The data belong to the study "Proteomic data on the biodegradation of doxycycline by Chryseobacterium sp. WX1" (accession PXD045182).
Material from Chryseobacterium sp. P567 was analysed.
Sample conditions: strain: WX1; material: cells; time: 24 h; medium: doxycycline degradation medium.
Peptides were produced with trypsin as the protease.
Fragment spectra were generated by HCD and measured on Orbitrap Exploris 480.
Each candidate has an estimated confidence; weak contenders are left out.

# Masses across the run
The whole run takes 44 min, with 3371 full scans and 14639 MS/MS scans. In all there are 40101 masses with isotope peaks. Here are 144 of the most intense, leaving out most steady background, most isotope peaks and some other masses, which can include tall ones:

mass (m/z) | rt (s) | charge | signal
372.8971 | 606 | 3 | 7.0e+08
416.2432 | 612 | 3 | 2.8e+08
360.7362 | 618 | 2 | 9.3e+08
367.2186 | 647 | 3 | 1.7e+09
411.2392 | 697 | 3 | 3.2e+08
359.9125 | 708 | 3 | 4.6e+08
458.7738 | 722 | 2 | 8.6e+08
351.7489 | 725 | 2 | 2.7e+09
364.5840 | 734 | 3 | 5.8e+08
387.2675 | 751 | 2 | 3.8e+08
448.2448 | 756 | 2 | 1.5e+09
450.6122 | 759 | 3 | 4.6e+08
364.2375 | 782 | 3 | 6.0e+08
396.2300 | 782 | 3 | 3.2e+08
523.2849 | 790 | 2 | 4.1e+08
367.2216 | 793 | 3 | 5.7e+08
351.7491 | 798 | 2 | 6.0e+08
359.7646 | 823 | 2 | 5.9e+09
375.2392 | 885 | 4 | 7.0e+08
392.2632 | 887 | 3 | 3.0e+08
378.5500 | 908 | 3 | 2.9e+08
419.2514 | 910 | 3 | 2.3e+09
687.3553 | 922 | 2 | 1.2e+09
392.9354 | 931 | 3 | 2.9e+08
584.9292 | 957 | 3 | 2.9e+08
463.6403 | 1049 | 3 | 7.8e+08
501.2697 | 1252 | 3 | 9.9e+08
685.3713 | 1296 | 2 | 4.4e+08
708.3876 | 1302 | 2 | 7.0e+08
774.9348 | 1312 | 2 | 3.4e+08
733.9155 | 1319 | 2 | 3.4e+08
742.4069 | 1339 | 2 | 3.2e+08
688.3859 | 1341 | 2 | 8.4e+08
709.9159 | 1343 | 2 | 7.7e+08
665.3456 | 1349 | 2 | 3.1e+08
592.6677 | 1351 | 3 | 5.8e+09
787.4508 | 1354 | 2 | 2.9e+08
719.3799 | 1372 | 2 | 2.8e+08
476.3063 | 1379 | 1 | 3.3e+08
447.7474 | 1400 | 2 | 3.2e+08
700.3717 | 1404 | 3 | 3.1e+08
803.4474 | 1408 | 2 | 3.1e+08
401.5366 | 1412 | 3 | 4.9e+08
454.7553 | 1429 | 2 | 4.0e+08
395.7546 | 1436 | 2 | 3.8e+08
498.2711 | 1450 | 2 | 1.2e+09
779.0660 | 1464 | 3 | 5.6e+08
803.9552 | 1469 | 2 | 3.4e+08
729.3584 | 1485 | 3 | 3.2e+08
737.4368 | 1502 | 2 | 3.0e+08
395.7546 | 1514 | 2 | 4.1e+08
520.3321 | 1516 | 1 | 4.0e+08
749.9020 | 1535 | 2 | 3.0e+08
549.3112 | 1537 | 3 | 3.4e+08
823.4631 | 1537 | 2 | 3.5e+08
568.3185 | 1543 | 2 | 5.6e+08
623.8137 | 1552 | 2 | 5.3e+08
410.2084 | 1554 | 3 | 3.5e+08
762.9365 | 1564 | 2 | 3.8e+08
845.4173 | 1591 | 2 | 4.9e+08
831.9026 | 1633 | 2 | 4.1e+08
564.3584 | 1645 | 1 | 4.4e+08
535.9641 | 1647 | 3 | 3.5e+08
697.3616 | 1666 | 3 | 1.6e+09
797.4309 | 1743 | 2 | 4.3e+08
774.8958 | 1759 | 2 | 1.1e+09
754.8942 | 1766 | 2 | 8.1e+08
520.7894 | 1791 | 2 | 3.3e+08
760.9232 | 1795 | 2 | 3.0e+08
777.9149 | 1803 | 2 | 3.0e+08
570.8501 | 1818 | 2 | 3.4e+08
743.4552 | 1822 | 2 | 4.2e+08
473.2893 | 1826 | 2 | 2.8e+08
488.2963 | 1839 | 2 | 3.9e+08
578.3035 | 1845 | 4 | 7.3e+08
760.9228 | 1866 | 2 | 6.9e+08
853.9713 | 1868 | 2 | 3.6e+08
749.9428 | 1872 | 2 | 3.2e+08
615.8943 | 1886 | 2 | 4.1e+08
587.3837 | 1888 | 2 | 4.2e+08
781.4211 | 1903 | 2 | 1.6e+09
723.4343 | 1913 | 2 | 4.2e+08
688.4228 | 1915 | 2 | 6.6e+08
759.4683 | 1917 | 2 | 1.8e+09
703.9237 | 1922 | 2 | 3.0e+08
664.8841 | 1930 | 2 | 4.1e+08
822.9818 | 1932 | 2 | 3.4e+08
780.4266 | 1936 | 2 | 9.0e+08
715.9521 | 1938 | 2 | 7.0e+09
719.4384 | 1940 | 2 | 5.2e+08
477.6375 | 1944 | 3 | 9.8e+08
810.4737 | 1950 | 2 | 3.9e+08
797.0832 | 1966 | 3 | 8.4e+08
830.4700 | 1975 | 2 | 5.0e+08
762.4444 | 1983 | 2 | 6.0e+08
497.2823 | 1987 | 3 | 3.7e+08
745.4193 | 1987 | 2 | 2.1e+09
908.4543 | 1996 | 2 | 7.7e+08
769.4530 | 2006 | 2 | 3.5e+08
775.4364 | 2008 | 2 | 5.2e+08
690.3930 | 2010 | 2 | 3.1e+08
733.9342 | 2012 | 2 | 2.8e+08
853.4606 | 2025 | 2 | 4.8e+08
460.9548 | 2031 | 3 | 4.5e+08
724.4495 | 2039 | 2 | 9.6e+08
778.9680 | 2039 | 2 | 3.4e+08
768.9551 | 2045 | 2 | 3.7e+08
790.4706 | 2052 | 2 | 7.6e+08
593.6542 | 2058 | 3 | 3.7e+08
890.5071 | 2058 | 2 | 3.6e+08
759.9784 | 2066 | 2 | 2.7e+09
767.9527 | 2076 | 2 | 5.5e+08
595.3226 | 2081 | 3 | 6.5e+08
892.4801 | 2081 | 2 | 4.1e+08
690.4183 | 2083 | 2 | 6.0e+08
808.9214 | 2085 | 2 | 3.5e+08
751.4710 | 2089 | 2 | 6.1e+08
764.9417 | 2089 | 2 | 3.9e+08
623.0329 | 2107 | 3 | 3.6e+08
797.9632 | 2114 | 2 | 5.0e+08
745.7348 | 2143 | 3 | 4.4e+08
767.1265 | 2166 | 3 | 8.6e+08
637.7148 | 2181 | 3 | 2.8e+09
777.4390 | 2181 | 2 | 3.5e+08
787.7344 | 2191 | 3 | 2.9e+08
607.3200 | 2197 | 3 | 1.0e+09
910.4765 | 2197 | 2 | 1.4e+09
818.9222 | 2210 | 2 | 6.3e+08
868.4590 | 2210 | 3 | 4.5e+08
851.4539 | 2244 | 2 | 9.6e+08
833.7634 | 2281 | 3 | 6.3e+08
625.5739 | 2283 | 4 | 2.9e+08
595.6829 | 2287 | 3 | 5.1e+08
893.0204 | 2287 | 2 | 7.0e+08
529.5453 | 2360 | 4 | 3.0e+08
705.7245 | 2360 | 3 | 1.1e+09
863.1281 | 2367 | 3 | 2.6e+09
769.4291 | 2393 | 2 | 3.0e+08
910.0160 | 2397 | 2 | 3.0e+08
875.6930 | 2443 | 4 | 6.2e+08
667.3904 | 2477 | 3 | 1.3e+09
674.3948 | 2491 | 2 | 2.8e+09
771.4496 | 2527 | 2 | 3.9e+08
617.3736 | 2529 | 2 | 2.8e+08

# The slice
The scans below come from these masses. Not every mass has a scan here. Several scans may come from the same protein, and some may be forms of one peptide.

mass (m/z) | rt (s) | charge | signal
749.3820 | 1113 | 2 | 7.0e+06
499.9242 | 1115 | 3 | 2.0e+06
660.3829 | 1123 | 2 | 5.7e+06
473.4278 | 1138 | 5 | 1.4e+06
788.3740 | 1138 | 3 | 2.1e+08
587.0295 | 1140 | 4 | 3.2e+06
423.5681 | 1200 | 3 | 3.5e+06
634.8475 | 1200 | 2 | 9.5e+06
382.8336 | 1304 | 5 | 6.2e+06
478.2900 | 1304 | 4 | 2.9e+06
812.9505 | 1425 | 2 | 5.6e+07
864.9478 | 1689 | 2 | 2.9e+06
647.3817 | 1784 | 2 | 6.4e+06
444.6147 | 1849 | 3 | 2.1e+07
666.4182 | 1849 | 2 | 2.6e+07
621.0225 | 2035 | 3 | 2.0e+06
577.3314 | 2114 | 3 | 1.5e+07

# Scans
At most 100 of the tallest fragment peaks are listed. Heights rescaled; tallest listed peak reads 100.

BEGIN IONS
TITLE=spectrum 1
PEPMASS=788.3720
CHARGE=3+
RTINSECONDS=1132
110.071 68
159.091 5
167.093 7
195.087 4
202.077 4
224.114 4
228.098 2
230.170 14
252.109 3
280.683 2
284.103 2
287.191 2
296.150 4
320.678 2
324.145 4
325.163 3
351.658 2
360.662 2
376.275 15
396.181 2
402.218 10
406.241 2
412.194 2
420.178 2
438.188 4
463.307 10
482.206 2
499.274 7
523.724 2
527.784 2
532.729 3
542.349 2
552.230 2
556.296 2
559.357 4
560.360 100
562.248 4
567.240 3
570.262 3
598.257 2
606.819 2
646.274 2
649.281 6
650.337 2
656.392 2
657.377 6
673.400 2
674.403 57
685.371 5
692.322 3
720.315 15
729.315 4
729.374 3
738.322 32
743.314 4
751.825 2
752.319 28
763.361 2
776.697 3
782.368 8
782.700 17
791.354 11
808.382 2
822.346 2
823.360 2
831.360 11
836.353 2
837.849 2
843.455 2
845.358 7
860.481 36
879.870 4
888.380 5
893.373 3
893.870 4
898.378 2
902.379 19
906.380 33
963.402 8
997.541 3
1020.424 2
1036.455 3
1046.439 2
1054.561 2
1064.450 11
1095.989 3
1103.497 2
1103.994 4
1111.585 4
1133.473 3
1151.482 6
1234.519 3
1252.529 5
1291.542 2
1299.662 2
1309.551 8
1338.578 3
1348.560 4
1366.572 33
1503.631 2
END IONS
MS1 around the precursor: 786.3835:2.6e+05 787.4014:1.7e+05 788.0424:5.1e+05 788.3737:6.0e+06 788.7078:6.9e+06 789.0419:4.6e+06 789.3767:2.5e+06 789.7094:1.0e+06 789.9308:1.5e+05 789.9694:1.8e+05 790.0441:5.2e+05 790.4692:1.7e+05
Matched peaks: 376.275 is y1+ +K[TMT6plex], 463.307 is y2+ +S, 560.360 is y3+ +P, 280.683 is y3++, 674.403 is y4+ +N, 860.481 is y5+ +W, 997.541 is y6+ +H, 499.274 is y6++, 1054.561 is y7+ +G, 527.784 is y7++, 1111.585 is y8+ +G, 556.296 is y8++, 606.819 is y9++ +T, 1299.662 is y10+ +S, 650.337 is y10++, 729.374 is y12++ +GT, 287.191 is b1+ +[TMT6plex]-G, 402.218 is b2+ +D, 562.248 is b3+ +C[Carbamidomethyl], 649.281 is b4+ +S, 720.315 is b5+ +A, 791.354 is b6+ +A, 906.380 is b7+ +D, 963.402 is b8+ +G, 1064.450 is b9+ +T, 1151.482 is b10+ +S, 1252.529 is b11+ +T, 1309.551 is b12+ +G, 1366.572 is b13+ +G, 1503.631 is b14+ +H, 752.319 is b14++, 845.358 is b15++ +W, 902.379 is b16++ +N, 542.349 is y3-H2O+, 656.392 is y4-H2O+, 657.377 is y4-NH3+, 843.455 is y5-NH3+, 1046.439 is b9-H2O+, 1133.473 is b10-H2O+, 1234.519 is b11-H2O+, 1291.542 is b12-H2O+, 1348.560 is b13-H2O+, 743.314 is b14-H2O++, 836.353 is b15-H2O++, 893.373 is b16-H2O++, 893.870 is b16-NH3++, 692.322 is a5+, 763.361 is a6+, 1036.455 is a9+, 1338.578 is a13+, 782.368 is p-H2O+++, 782.700 is p-NH3+++, 167.093 is int. GH-CO, 195.087 is int. GH, 252.109 is int. GGH, 296.150 is int. HW-CO, 324.145 is int. HW, 438.188 is int. HWN, 110.071 is imm(H), 159.091 is imm(W), 230.170 is tag ion
Suggested sequence: [TMT6plex]-GDC[Carbamidomethyl]SAADGTSTGGHWNPSK[TMT6plex] (secure)
Protein: Superoxide dismutase family protein (EU348_19070, A0A411DS59, Chryseobacterium indologenes)

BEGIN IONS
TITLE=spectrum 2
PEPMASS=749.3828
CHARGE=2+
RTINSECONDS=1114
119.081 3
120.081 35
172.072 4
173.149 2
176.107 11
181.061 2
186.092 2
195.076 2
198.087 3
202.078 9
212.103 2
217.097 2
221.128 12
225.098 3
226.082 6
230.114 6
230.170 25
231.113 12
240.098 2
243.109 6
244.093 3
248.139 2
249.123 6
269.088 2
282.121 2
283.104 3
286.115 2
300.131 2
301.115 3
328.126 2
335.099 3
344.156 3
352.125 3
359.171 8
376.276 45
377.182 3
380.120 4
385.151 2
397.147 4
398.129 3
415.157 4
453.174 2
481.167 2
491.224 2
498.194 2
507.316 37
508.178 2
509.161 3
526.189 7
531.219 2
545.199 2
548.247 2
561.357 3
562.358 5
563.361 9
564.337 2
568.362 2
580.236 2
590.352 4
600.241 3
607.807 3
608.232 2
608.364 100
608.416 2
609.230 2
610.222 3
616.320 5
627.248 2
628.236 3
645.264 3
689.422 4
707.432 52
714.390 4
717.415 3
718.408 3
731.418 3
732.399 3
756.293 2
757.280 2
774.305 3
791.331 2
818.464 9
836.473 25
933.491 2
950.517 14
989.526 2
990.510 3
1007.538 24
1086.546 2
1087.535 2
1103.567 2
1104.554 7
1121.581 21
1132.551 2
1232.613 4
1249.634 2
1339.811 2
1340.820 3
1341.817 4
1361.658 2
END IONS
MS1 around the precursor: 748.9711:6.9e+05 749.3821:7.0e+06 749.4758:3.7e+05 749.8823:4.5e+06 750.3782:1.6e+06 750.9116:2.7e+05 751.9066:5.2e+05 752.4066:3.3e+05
Matched peaks: 376.276 is y1+ +K[TMT6plex], 507.316 is y2+ +M, 608.364 is y3+ +T, 707.432 is y4+ +V, 836.473 is y5+ +E, 950.517 is y6+ +N, 1007.538 is y7+ +G, 1121.581 is y8+ +N, 1249.634 is y9+ +Q, 249.123 is b2+ +FT, 377.182 is b3+ +Q, 491.224 is b4+ +N, 548.247 is b5+ +G, 791.331 is b7+ +NE, 590.352 is y3-H2O+, 689.422 is y4-H2O+, 818.464 is y5-H2O+, 933.491 is y6-NH3+, 989.526 is y7-H2O+, 990.510 is y7-NH3+, 1103.567 is y8-H2O+, 1104.554 is y8-NH3+, 1232.613 is y9-NH3+, 616.320 is y9-H2O++, 231.113 is b2-H2O+, 359.171 is b3-H2O+, 531.219 is b5-NH3+, 645.264 is b6-NH3+, 774.305 is b7-NH3+, 221.128 is a2+, 172.072 is int. NG, 212.103 is int. TQ-H2O, 226.082 is int. NE-H2O, 230.114 is int. TQ, 243.109 is int. QN, 244.093 is int. NE, 283.104 is int. GNE-H2O, 286.115 is int. NGN, 300.131 is int. QNG, 301.115 is int. GNE, 344.156 is int. TQN, 415.157 is int. NGNE, 120.081 is imm(F), 230.170 is tag ion
Suggested sequence: FTQNGNEVTMK[TMT6plex] (secure)
Protein: Superoxide dismutase family protein (EU348_19070, A0A411DS59, Chryseobacterium indologenes)

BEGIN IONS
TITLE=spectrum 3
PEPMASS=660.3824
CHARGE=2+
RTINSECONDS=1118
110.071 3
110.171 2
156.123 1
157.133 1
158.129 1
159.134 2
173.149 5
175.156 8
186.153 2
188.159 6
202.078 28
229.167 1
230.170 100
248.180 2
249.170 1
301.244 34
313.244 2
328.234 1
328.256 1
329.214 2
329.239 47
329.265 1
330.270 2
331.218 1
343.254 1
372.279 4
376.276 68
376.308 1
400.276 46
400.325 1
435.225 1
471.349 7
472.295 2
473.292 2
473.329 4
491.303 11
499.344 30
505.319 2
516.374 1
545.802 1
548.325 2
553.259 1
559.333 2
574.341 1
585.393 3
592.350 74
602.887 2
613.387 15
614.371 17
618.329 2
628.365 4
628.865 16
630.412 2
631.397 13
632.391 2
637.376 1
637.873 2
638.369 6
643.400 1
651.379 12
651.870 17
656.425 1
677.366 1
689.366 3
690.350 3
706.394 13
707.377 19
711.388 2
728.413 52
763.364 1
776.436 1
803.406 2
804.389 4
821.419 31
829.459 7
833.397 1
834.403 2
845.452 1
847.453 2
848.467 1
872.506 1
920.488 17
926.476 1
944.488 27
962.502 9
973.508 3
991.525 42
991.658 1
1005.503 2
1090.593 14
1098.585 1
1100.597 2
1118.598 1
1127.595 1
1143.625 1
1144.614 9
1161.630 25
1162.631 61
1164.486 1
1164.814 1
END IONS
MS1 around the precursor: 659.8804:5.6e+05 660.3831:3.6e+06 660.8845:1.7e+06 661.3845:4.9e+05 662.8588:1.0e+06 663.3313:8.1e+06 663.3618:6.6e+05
Matched peaks: 376.276 is y1+ +K[TMT6plex], 491.303 is y2+ +D, 592.350 is y3+ +T, 707.377 is y4+ +N[Deamidated], 821.419 is y5+ +N, 920.488 is y6+ +V, 991.525 is y7+ +A, 329.239 is b1+ +[TMT6plex]-V, 400.276 is b2+ +A, 499.344 is b3+ +V, 613.387 is b4+ +N, 728.413 is b5+ +N[Deamidated], 829.459 is b6+ +T, 944.488 is b7+ +D, 473.292 is y2-H2O+, 574.341 is y3-H2O+, 689.366 is y4-H2O+, 690.350 is y4-NH3+, 803.406 is y5-H2O+, 804.389 is y5-NH3+, 973.508 is y7-H2O+, 711.388 is b5-NH3+, 926.476 is b7-H2O+, 301.244 is a1+, 372.279 is a2+, 471.349 is a3+, 585.393 is a4+, 651.379 is p-H2O++, 651.870 is p-NH3++, 230.170 is tag ion
Suggested sequence: [TMT6plex]-VAVNN[Deamidated]TDK[TMT6plex] (secure)
Protein: M13 family peptidase (EU348_16580, A0A411DQR6, Chryseobacterium indologenes)

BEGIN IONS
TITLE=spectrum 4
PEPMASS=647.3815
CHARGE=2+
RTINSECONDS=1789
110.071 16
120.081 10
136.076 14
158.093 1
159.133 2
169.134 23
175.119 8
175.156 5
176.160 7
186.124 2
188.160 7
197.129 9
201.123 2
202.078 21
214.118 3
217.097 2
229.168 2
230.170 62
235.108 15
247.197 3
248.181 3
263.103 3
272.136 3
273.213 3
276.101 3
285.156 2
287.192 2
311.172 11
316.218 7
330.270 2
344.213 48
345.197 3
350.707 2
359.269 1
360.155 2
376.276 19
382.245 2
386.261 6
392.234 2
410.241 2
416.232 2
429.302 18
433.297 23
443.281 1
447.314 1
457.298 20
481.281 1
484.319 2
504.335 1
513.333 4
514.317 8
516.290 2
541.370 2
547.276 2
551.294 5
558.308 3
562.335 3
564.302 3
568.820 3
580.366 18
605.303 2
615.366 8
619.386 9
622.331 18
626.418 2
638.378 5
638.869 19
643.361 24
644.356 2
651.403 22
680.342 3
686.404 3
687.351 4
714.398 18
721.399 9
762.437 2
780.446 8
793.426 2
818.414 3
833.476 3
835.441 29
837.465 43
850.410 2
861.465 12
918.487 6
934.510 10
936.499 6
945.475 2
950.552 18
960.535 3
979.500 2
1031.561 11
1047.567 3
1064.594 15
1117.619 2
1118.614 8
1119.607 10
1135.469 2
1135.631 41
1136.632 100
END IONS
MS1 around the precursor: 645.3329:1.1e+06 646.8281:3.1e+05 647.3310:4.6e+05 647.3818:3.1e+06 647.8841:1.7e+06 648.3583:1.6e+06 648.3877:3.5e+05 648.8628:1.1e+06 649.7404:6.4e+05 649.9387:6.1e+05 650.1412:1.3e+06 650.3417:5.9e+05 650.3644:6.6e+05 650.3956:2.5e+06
Matched peaks: 376.276 is y1+ +K[TMT6plex], 433.297 is y2+ +G, 580.366 is y3+ +F, 651.403 is y4+ +A, 780.446 is y5+ +E, 837.465 is y6+ +G, 950.552 is y7+ +L, 344.213 is b1+ +[TMT6plex]-N, 457.298 is b2+ +L, 514.317 is b3+ +G, 643.361 is b4+ +E, 714.398 is b5+ +A, 861.465 is b6+ +F, 918.487 is b7+ +G, 762.437 is y5-H2O+, 316.218 is a1+, 429.302 is a2+, 615.366 is a4+, 686.404 is a5+, 833.476 is a6+, 638.378 is p-H2O++, 638.869 is p-NH3++, 120.081 is imm(F), 230.170 is tag ion
Suggested sequence: [TMT6plex]-NLGEAFGK[TMT6plex] (favoured); [TMT6plex]-NIGEAFGK[TMT6plex] (outside chance)
Leucine and isoleucine cannot be told apart here.
Protein: a variant or close relative of M13 family peptidase (EU348_16580, A0A411DQR6, Chryseobacterium indologenes)

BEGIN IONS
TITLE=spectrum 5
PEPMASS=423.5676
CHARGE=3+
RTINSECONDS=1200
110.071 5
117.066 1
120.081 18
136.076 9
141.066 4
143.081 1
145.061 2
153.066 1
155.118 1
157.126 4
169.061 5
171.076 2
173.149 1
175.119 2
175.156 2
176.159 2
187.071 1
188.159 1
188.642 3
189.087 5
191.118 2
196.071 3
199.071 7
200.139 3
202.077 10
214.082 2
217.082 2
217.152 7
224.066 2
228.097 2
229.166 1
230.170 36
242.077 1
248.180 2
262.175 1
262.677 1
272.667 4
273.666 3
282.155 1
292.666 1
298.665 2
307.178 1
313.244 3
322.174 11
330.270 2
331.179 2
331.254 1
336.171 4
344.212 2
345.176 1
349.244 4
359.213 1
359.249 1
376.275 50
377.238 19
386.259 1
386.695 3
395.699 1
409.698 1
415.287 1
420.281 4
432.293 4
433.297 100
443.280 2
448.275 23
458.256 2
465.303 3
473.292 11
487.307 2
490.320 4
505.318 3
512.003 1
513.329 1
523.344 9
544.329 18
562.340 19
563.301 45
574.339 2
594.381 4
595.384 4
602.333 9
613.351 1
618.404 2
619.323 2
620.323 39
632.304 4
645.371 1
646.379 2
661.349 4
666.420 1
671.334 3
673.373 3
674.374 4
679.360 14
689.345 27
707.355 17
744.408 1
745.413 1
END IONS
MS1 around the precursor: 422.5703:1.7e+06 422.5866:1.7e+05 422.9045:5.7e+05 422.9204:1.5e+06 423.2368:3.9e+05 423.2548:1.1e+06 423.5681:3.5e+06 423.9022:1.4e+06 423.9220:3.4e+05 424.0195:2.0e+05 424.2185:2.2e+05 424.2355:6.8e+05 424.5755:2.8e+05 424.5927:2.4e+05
Matched peaks: 376.275 is y1+ +K[TMT6plex], 188.642 is y1++, 433.297 is y2+ +G, 217.152 is y2++, 562.340 is y3+ +E, 377.238 is b1+ +[TMT6plex]-F, 448.275 is b2+ +A, 563.301 is b3+ +D, 620.323 is b4+ +G, 707.355 is b5+ +S, 359.249 is y1-NH3+, 415.287 is y2-H2O+, 544.329 is y3-H2O+, 272.667 is y3-H2O++, 689.345 is b5-H2O+, 349.244 is a1+, 420.281 is a2+, 679.360 is a5+, 117.066 is int. GS-CO, 145.061 is int. GS, 187.071 is int. AD, 189.087 is int. SE-CO, 199.071 is int. SE-H2O, 217.082 is int. SE, 120.081 is imm(F), 230.170 is tag ion
Suggested sequence: [TMT6plex]-FADGSEGK[TMT6plex] (secure)
Protein: M13 family peptidase (EU348_16580, A0A411DQR6, Chryseobacterium indologenes)

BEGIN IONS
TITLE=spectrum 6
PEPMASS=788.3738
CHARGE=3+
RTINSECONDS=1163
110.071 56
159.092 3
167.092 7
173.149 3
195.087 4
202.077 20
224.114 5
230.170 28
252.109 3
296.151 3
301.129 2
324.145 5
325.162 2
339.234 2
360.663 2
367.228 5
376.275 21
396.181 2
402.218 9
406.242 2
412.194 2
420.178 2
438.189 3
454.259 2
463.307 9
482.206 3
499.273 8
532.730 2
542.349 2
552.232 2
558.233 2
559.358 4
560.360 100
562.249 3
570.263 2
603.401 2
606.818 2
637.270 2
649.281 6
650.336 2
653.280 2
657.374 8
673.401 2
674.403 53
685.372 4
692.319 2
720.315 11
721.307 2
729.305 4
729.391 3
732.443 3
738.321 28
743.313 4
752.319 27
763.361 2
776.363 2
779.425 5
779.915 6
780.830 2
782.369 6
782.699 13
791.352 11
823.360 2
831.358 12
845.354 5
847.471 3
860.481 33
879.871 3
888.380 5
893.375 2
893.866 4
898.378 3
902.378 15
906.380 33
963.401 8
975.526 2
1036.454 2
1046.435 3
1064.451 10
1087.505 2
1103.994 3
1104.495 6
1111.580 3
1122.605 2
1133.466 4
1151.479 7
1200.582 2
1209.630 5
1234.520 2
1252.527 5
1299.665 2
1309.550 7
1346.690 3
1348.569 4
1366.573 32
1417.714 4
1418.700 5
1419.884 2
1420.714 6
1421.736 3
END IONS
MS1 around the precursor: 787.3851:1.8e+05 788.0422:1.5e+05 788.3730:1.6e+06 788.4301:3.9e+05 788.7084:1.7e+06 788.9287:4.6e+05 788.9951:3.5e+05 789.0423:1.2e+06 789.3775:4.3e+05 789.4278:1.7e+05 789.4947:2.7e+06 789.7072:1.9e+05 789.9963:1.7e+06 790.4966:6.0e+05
Same precursor as scan 1. The peaks in common include that scan's y3+, y4+, y5+, y6++, y8+, y9++, y10+ and y10++.
Matched peaks: 376.275 is y1+ +K[TMT6plex], 463.307 is y2+ +S, 560.360 is y3+ +P, 674.403 is y4+ +N, 860.481 is y5+ +W, 499.273 is y6++ +H, 1111.580 is y8+ +GG, 606.818 is y9++ +T, 1299.665 is y10+ +S, 650.336 is y10++, 402.218 is b2+ +[TMT6plex]-GD, 562.249 is b3+ +C[Carbamidomethyl], 649.281 is b4+ +S, 720.315 is b5+ +A, 791.352 is b6+ +A, 906.380 is b7+ +D, 963.401 is b8+ +G, 1064.451 is b9+ +T, 1151.479 is b10+ +S, 1252.527 is b11+ +T, 1309.550 is b12+ +G, 1366.573 is b13+ +G, 752.319 is b14++ +H, 845.354 is b15++ +W, 902.378 is b16++ +N, 542.349 is y3-H2O+, 657.374 is y4-NH3+, 1046.435 is b9-H2O+, 1133.466 is b10-H2O+, 1234.520 is b11-H2O+, 1348.569 is b13-H2O+, 743.313 is b14-H2O++, 893.375 is b16-H2O++, 893.866 is b16-NH3++, 692.319 is a5+, 763.361 is a6+, 1036.454 is a9+, 782.369 is p-H2O+++, 782.699 is p-NH3+++, 167.092 is int. GH-CO, 195.087 is int. GH, 252.109 is int. GGH, 296.151 is int. HW-CO, 301.129 is int. WN, 324.145 is int. HW, 438.189 is int. HWN, 110.071 is imm(H), 159.092 is imm(W), 230.170 is tag ion
Suggested sequence: [TMT6plex]-GDC[Carbamidomethyl]SAADGTSTGGHWNPSK[TMT6plex] (secure)
Protein: Superoxide dismutase family protein (EU348_19070, A0A411DS59, Chryseobacterium indologenes)

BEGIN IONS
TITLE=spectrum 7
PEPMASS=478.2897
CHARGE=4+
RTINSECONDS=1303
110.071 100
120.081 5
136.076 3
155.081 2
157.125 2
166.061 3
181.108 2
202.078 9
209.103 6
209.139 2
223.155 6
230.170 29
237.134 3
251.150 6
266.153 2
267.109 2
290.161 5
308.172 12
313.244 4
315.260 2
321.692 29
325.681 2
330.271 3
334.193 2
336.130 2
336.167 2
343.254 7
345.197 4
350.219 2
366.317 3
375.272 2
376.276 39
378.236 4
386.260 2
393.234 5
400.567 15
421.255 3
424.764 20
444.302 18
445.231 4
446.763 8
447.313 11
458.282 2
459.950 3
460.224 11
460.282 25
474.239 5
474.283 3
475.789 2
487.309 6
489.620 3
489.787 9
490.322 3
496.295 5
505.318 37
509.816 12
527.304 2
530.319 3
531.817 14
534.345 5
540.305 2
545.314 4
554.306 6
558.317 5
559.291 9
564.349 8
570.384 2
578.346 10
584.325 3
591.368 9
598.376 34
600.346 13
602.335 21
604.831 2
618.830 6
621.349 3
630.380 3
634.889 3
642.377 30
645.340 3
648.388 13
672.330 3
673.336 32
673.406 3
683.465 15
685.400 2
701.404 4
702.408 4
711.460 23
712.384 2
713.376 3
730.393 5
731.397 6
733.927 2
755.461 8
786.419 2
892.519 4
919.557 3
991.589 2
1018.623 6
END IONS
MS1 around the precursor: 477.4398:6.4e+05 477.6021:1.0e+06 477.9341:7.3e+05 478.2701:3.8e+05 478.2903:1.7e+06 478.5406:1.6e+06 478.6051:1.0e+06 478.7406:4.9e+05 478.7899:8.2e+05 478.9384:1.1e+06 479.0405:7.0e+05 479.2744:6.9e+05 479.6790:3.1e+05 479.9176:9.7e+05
Matched peaks: 376.276 is y1+ +K[TMT6plex], 505.318 is y2+ +E, 642.377 is y3+ +H, 321.692 is y3++, 755.461 is y4+ +I, 378.236 is y4++, 892.519 is y5+ +H, 446.763 is y5++, 991.589 is y6+ +V, 496.295 is y6++, 531.817 is y7++ +A, 600.346 is y8++ +H, 400.567 is y8+++, 685.400 is y10++ +GI, 733.927 is y11++ +P, 489.620 is y11+++, 343.254 is b1+ +[TMT6plex]-L, 444.302 is b2+ +T, 598.376 is b4+ +PG, 711.460 is b5+ +I, 424.764 is b6++ +H, 919.557 is b7+ +A, 460.282 is b7++, 1018.623 is b8+ +V, 509.816 is b8++, 578.346 is b9++ +H, 634.889 is b10++ +I, 487.309 is y2-H2O+, 315.260 is a1+, 570.384 is a4+, 683.465 is a5+, 155.081 is int. PG, 181.108 is int. HA-CO, 209.103 is int. HA, 209.139 is int. VH-CO, 223.155 is int. IH-CO, 237.134 is int. VH, 251.150 is int. IH, 267.109 is int. HE, 308.172 is int. GIH, 350.219 is int. VHI, 421.255 is int. IHAV, 445.231 is int. HAVH, 110.071 is imm(H), 230.170 is tag ion
Suggested sequence: [TMT6plex]-LTPGIHAVHIHEK[TMT6plex] (secure)
Protein: Superoxide dismutase family protein (EU348_19070, A0A411DS59, Chryseobacterium indologenes)

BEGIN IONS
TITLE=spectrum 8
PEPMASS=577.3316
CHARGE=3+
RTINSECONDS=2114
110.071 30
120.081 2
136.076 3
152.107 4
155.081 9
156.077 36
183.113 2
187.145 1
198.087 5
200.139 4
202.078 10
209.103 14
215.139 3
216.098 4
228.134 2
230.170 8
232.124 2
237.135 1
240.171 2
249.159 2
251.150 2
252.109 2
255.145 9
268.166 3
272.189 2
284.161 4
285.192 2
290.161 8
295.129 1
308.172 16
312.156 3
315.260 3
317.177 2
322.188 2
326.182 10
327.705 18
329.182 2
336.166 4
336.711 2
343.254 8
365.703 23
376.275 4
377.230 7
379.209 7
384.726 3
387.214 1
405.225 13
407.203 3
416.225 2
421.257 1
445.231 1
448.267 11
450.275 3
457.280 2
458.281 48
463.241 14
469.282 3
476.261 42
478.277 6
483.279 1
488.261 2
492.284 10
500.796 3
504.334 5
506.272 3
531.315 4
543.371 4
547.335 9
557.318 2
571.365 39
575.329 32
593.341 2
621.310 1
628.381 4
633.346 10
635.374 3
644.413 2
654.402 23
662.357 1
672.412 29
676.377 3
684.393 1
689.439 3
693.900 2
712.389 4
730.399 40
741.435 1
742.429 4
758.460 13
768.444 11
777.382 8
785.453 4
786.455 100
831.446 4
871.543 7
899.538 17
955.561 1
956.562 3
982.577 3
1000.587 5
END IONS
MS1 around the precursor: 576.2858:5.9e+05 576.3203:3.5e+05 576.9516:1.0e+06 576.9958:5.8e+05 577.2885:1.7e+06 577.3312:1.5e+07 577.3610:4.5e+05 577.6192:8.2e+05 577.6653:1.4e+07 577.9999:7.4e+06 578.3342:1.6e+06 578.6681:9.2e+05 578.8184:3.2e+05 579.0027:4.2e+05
Matched peaks: 156.077 is y1+ +H, 255.145 is y2+ +V, 326.182 is y3+ +A, 463.241 is y4+ +H, 232.124 is y4++, 633.346 is y6+ +GI, 317.177 is y6++, 730.399 is y7+ +P, 365.703 is y7++, 831.446 is y8+ +T, 416.225 is y8++, 387.214 is y11+++ +TNL, 343.254 is b1+ +[TMT6plex]-L, 458.281 is b2+ +D, 571.365 is b3+ +I, 672.412 is b4+ +T, 786.455 is b5+ +N, 899.538 is b6+ +L, 1000.587 is b7+ +T, 237.135 is y2-H2O+, 308.172 is y3-H2O+, 445.231 is y4-H2O+, 654.402 is b4-H2O+, 768.444 is b5-H2O+, 982.577 is b7-H2O+, 693.900 is b11-H2O++, 315.260 is a1+, 543.371 is a3+, 644.413 is a4+, 758.460 is a5+, 871.543 is a6+, 155.081 is int. PG, 187.145 is int. IT-CO, 198.087 is int. TN-H2O, 200.139 is int. NL-CO, 209.103 is int. HA, 215.139 is int. IT, 216.098 is int. TN, 228.134 is int. NL, 251.150 is int. IH, 268.166 is int. PGI, 322.188 is int. IHA, 329.182 is int. ITN, 379.209 is int. GIHA, 405.225 is int. PGIH, 421.257 is int. IHAV, 476.261 is int. PGIHA, 575.329 is int. PGIHAV, 110.071 is imm(H), 230.170 is tag ion
Suggested sequence: [TMT6plex]-LDITNLTPGIHAVH (secure)
Protein: Superoxide dismutase family protein (EU348_19070, A0A411DS59, Chryseobacterium indologenes)

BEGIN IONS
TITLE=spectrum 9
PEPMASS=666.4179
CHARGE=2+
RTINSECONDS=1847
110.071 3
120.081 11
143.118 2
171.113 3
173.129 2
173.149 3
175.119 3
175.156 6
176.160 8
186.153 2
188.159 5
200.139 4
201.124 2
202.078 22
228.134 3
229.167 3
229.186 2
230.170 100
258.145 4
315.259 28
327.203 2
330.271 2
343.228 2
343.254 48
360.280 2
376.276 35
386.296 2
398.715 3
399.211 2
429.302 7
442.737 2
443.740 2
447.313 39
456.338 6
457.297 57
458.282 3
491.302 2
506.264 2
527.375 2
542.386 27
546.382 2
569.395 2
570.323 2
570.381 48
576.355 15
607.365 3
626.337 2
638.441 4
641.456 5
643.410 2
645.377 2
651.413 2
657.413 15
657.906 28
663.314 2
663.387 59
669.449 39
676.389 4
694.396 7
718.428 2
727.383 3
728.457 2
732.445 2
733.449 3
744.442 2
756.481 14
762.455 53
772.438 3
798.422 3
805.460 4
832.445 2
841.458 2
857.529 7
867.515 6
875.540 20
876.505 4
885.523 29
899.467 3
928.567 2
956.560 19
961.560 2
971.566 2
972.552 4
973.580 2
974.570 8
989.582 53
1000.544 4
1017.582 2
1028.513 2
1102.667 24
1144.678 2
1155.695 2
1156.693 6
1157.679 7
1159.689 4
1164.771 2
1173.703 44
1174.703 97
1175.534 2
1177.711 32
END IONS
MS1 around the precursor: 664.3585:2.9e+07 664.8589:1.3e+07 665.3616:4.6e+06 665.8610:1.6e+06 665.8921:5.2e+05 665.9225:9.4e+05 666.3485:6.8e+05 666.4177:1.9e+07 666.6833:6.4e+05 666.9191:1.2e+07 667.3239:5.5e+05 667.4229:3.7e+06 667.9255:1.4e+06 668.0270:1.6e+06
Matched peaks: 376.276 is y1+ +K[TMT6plex], 447.313 is y2+ +A, 576.355 is y3+ +E, 663.387 is y4+ +S, 762.455 is y5+ +V, 875.540 is y6+ +I, 989.582 is y7+ +N, 343.254 is b1+ +[TMT6plex]-L, 457.297 is b2+ +N, 570.381 is b3+ +I, 669.449 is b4+ +V, 756.481 is b5+ +S, 885.523 is b6+ +E, 956.560 is b7+ +A, 645.377 is y4-H2O+, 744.442 is y5-H2O+, 857.529 is y6-H2O+, 971.566 is y7-H2O+, 972.552 is y7-NH3+, 867.515 is b6-H2O+, 315.259 is a1+, 429.302 is a2+, 542.386 is a3+, 641.456 is a4+, 928.567 is a7+, 657.413 is p-H2O++, 657.906 is p-NH3++, 200.139 is int. NI-CO, 228.134 is int. NI, 327.203 is int. NIV, 230.170 is tag ion
Suggested sequence: [TMT6plex]-LNIVSEAK[TMT6plex] (secure)
Protein: M13 family peptidase (EU348_16580, A0A411DQR6, Chryseobacterium indologenes)

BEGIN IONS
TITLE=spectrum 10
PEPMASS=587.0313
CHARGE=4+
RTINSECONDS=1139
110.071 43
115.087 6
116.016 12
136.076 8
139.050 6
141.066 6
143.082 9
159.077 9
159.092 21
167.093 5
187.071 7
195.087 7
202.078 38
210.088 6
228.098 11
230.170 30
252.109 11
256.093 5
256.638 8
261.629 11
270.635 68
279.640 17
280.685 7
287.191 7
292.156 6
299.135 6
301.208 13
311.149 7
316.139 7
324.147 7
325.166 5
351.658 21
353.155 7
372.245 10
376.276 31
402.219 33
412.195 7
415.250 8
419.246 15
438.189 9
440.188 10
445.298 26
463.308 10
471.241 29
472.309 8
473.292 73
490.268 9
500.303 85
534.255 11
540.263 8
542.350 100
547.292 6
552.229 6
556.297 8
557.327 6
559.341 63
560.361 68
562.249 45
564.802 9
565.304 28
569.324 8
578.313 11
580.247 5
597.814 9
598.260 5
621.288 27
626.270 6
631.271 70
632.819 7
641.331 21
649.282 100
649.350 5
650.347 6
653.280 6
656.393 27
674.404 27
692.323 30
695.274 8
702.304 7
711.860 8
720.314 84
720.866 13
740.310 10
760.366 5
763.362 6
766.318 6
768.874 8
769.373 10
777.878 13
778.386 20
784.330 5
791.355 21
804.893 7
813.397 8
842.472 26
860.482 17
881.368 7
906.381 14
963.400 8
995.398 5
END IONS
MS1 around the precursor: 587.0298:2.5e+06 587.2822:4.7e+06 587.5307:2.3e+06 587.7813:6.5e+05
Relative to scan 1, this peptide measures about 18.00 Da lighter. The peaks in common include scan 1's b8+, y1+, y2+, y3+, y3++, y4+, y5+ and y8++. Moved by the same mass, divided by the ion's charge: that scan's y9++ to 597.814, y10++ to 641.331.
Matched peaks: 376.276 is y1+ +K[TMT6plex], 463.308 is y2+ +S, 560.361 is y3+ +P, 280.685 is y3++, 674.404 is y4+ +N, 860.482 is y5+ +W, 556.297 is y8++ +GGH, 597.814 is y9++ +T[Dehydrated], 641.331 is y10++ +S, 777.878 is y13++ +DGT, 813.397 is y14++ +A, 287.191 is b1+ +[TMT6plex]-G, 402.219 is b2+ +D, 562.249 is b3+ +C[Carbamidomethyl], 649.282 is b4+ +S, 720.314 is b5+ +A, 791.355 is b6+ +A, 906.381 is b7+ +D, 963.400 is b8+ +G, 445.298 is y2-H2O+, 542.350 is y3-H2O+, 656.393 is y4-H2O+, 842.472 is y5-H2O+, 490.268 is y6-H2O++, 547.292 is y8-H2O++, 632.819 is y10-NH3++, 768.874 is y13-H2O++, 769.373 is y13-NH3++, 631.271 is b4-H2O+, 702.304 is b5-H2O+, 534.255 is a3+, 621.288 is a4+, 692.323 is a5+, 763.362 is a6+, 115.087 is int. AA-CO, 141.066 is int. T[Dehydrated]G, 143.082 is int. AA, 159.077 is int. SA, 167.093 is int. GH-CO, 187.071 is int. AD, 195.087 is int. GH, 210.088 is int. ST[Dehydrated]G-H2O, 228.098 is int. ST[Dehydrated]G, 252.109 is int. GGH, 299.135 is int. NPS, 324.147 is int. HW, 438.189 is int. HWN, 110.071 is imm(H), 159.092 is imm(W), 230.170 is tag ion, 778.386 is y13++ isotope
Suggested sequence: [TMT6plex]-GDC[Carbamidomethyl]SAADGTST[Dehydrated]GGHWNPSK[TMT6plex] (favoured); [TMT6plex]-GDC[Carbamidomethyl]SAADGTS[Dehydrated]TGGHWNPSK[TMT6plex] (outside chance)
The peaks do not settle the modification site.
Protein: Superoxide dismutase family protein (EU348_19070, A0A411DS59, Chryseobacterium indologenes), if the peptide is right

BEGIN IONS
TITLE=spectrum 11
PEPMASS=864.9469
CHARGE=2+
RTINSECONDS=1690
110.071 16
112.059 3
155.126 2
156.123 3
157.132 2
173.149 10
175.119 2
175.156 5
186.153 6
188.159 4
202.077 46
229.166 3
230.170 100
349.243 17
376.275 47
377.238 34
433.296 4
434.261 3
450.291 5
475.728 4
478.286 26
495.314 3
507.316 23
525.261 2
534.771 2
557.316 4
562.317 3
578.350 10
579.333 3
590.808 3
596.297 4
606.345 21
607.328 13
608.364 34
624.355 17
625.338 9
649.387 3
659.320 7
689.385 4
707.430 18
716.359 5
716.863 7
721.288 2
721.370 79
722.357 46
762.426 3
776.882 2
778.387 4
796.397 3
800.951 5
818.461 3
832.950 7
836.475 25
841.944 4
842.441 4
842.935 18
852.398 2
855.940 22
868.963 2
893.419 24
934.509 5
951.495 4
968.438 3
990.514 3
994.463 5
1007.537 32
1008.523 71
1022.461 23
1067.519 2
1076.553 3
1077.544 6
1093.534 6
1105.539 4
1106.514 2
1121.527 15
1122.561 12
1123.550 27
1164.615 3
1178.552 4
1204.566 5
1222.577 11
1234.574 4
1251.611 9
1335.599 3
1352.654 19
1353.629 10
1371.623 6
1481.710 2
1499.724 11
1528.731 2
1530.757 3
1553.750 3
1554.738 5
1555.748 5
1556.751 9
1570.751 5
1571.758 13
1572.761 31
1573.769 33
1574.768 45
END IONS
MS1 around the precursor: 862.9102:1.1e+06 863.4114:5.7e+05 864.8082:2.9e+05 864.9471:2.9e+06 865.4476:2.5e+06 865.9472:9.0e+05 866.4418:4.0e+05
Compared with scan 2, the neutral mass is about 231.13 Da heavier. Shared peaks include that scan's y1+, y2+, y3+, y4+ and y5+. Moved by the same mass: scan 2's b7+ to 1022.461.
Matched peaks: 376.275 is y1+ +K[TMT6plex], 507.316 is y2+ +M, 608.364 is y3+ +T, 707.430 is y4+ +V, 836.475 is y5+ +E, 951.495 is y6+ +N[Deamidated], 1008.523 is y7+ +G, 1123.550 is y8+ +N[Deamidated], 1251.611 is y9+ +Q, 1352.654 is y10+ +T, 377.238 is b1+ +[TMT6plex]-F, 478.286 is b2+ +T, 606.345 is b3+ +Q, 721.370 is b4+ +N[Deamidated], 778.387 is b5+ +G, 893.419 is b6+ +N[Deamidated], 1022.461 is b7+ +E, 1121.527 is b8+ +V, 1222.577 is b9+ +T, 1353.629 is b10+ +M, 818.461 is y5-H2O+, 990.514 is y7-H2O+, 1105.539 is y8-H2O+, 1106.514 is y8-NH3+, 1234.574 is y9-NH3+, 1204.566 is b9-H2O+, 1335.599 is b10-H2O+, 349.243 is a1+, 450.291 is a2+, 578.350 is a3+, 994.463 is a7+, 1093.534 is a8+, 855.940 is p-H2O++, 230.170 is tag ion
Suggested sequence: [TMT6plex]-FTQN[Deamidated]GN[Deamidated]EVTMK[TMT6plex] (secure)
Protein: Superoxide dismutase family protein (EU348_19070, A0A411DS59, Chryseobacterium indologenes)

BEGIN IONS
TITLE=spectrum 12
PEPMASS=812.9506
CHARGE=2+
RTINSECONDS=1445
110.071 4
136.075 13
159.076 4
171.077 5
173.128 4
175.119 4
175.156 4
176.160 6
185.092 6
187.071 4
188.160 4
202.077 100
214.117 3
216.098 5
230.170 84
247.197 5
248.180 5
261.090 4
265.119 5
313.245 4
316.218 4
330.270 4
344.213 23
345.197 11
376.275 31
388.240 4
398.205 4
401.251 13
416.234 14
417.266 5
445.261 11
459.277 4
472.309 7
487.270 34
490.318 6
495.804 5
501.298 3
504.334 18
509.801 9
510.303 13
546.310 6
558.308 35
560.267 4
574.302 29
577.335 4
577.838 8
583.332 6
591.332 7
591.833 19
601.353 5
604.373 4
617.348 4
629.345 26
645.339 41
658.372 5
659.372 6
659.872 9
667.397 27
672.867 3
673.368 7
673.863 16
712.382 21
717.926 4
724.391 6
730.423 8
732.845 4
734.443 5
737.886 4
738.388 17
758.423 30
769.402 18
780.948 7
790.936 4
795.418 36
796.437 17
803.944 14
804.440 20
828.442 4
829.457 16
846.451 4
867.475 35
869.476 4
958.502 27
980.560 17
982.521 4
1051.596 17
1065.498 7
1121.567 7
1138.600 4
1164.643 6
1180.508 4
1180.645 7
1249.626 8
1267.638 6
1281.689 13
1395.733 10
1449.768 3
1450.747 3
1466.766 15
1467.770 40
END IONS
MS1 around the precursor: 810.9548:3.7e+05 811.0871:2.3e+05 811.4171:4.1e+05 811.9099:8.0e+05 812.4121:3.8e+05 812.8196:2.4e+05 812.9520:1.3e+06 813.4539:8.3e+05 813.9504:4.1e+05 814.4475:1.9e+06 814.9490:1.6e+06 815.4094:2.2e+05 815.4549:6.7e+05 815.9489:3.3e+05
Matched peaks: 376.275 is y1+ +K[TMT6plex], 504.334 is y2+ +Q, 667.397 is y3+ +Y, 796.437 is y4+ +E, 867.475 is y5+ +A, 980.560 is y6+ +I, 1051.596 is y7+ +A, 1180.645 is y8+ +E, 1281.689 is y9+ +T, 344.213 is b1+ +[TMT6plex]-N, 445.261 is b2+ +T, 574.302 is b3+ +E, 645.339 is b4+ +A, 758.423 is b5+ +I, 829.457 is b6+ +A, 958.502 is b7+ +E, 1121.567 is b8+ +Y, 1249.626 is b9+ +Q, 316.218 is a1+, 417.266 is a2+, 546.310 is a3+, 617.348 is a4+, 803.944 is p-H2O++, 804.440 is p-NH3++, 136.075 is imm(Y), 230.170 is tag ion
Suggested sequence: [TMT6plex]-NTEAIAEYQK[TMT6plex] (favoured); [TMT6plex]-NTEALAEYQK[TMT6plex] (outside chance)
Leucine and isoleucine cannot be told apart here.
Protein: M13 family peptidase (EU348_16580, A0A411DQR6, Chryseobacterium indologenes)

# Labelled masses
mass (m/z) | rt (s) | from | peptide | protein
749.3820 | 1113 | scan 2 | FTQNGNEVTMK[TMT6plex] | Superoxide dismutase family protein (A0A411DS59)
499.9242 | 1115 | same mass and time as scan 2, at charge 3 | FTQNGNEVTMK[TMT6plex] | Superoxide dismutase family protein (A0A411DS59)
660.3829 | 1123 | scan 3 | [TMT6plex]-VAVNN[Deamidated]TDK[TMT6plex] | M13 family peptidase (A0A411DQR6)
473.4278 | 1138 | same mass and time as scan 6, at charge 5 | [TMT6plex]-GDC[Carbamidomethyl]SAADGTSTGGHWNPSK[TMT6plex] | Superoxide dismutase family protein (A0A411DS59)
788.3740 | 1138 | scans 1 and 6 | [TMT6plex]-GDC[Carbamidomethyl]SAADGTSTGGHWNPSK[TMT6plex] | Superoxide dismutase family protein (A0A411DS59)
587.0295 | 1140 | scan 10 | [TMT6plex]-GDC[Carbamidomethyl]SAADGTST[Dehydrated]GGHWNPSK[TMT6plex] (uncertain) | Superoxide dismutase family protein (A0A411DS59), if the peptide is right
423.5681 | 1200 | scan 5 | [TMT6plex]-FADGSEGK[TMT6plex] | M13 family peptidase (A0A411DQR6)
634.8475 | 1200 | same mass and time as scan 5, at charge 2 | [TMT6plex]-FADGSEGK[TMT6plex] | M13 family peptidase (A0A411DQR6)
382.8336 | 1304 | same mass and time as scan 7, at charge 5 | [TMT6plex]-LTPGIHAVHIHEK[TMT6plex] | Superoxide dismutase family protein (A0A411DS59)
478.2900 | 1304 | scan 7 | [TMT6plex]-LTPGIHAVHIHEK[TMT6plex] | Superoxide dismutase family protein (A0A411DS59)
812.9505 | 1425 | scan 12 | [TMT6plex]-NTEAIAEYQK[TMT6plex] (I or L uncertain) | M13 family peptidase (A0A411DQR6)
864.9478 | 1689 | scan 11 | [TMT6plex]-FTQN[Deamidated]GN[Deamidated]EVTMK[TMT6plex] | Superoxide dismutase family protein (A0A411DS59)
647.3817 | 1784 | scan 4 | [TMT6plex]-NLGEAFGK[TMT6plex] (I or L uncertain) | a variant or close relative of M13 family peptidase (A0A411DQR6)
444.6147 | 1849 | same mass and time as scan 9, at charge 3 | [TMT6plex]-LNIVSEAK[TMT6plex] | M13 family peptidase (A0A411DQR6)
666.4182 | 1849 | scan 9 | [TMT6plex]-LNIVSEAK[TMT6plex] | M13 family peptidase (A0A411DQR6)
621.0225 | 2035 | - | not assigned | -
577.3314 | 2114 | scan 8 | [TMT6plex]-LDITNLTPGIHAVH | Superoxide dismutase family protein (A0A411DS59)

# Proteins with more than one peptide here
- Scans 1, 2, 6, 7, 8 and 11: 4 peptides of Superoxide dismutase family protein (EU348_19070, A0A411DS59, Chryseobacterium indologenes). These scans cover residues 41-88 of its 167 residues. Scan 10 may belong here too.
- Scans 3, 4, 5, 9 and 12: 5 peptides of M13 family peptidase (EU348_16580, A0A411DQR6, Chryseobacterium indologenes) or of its close relatives.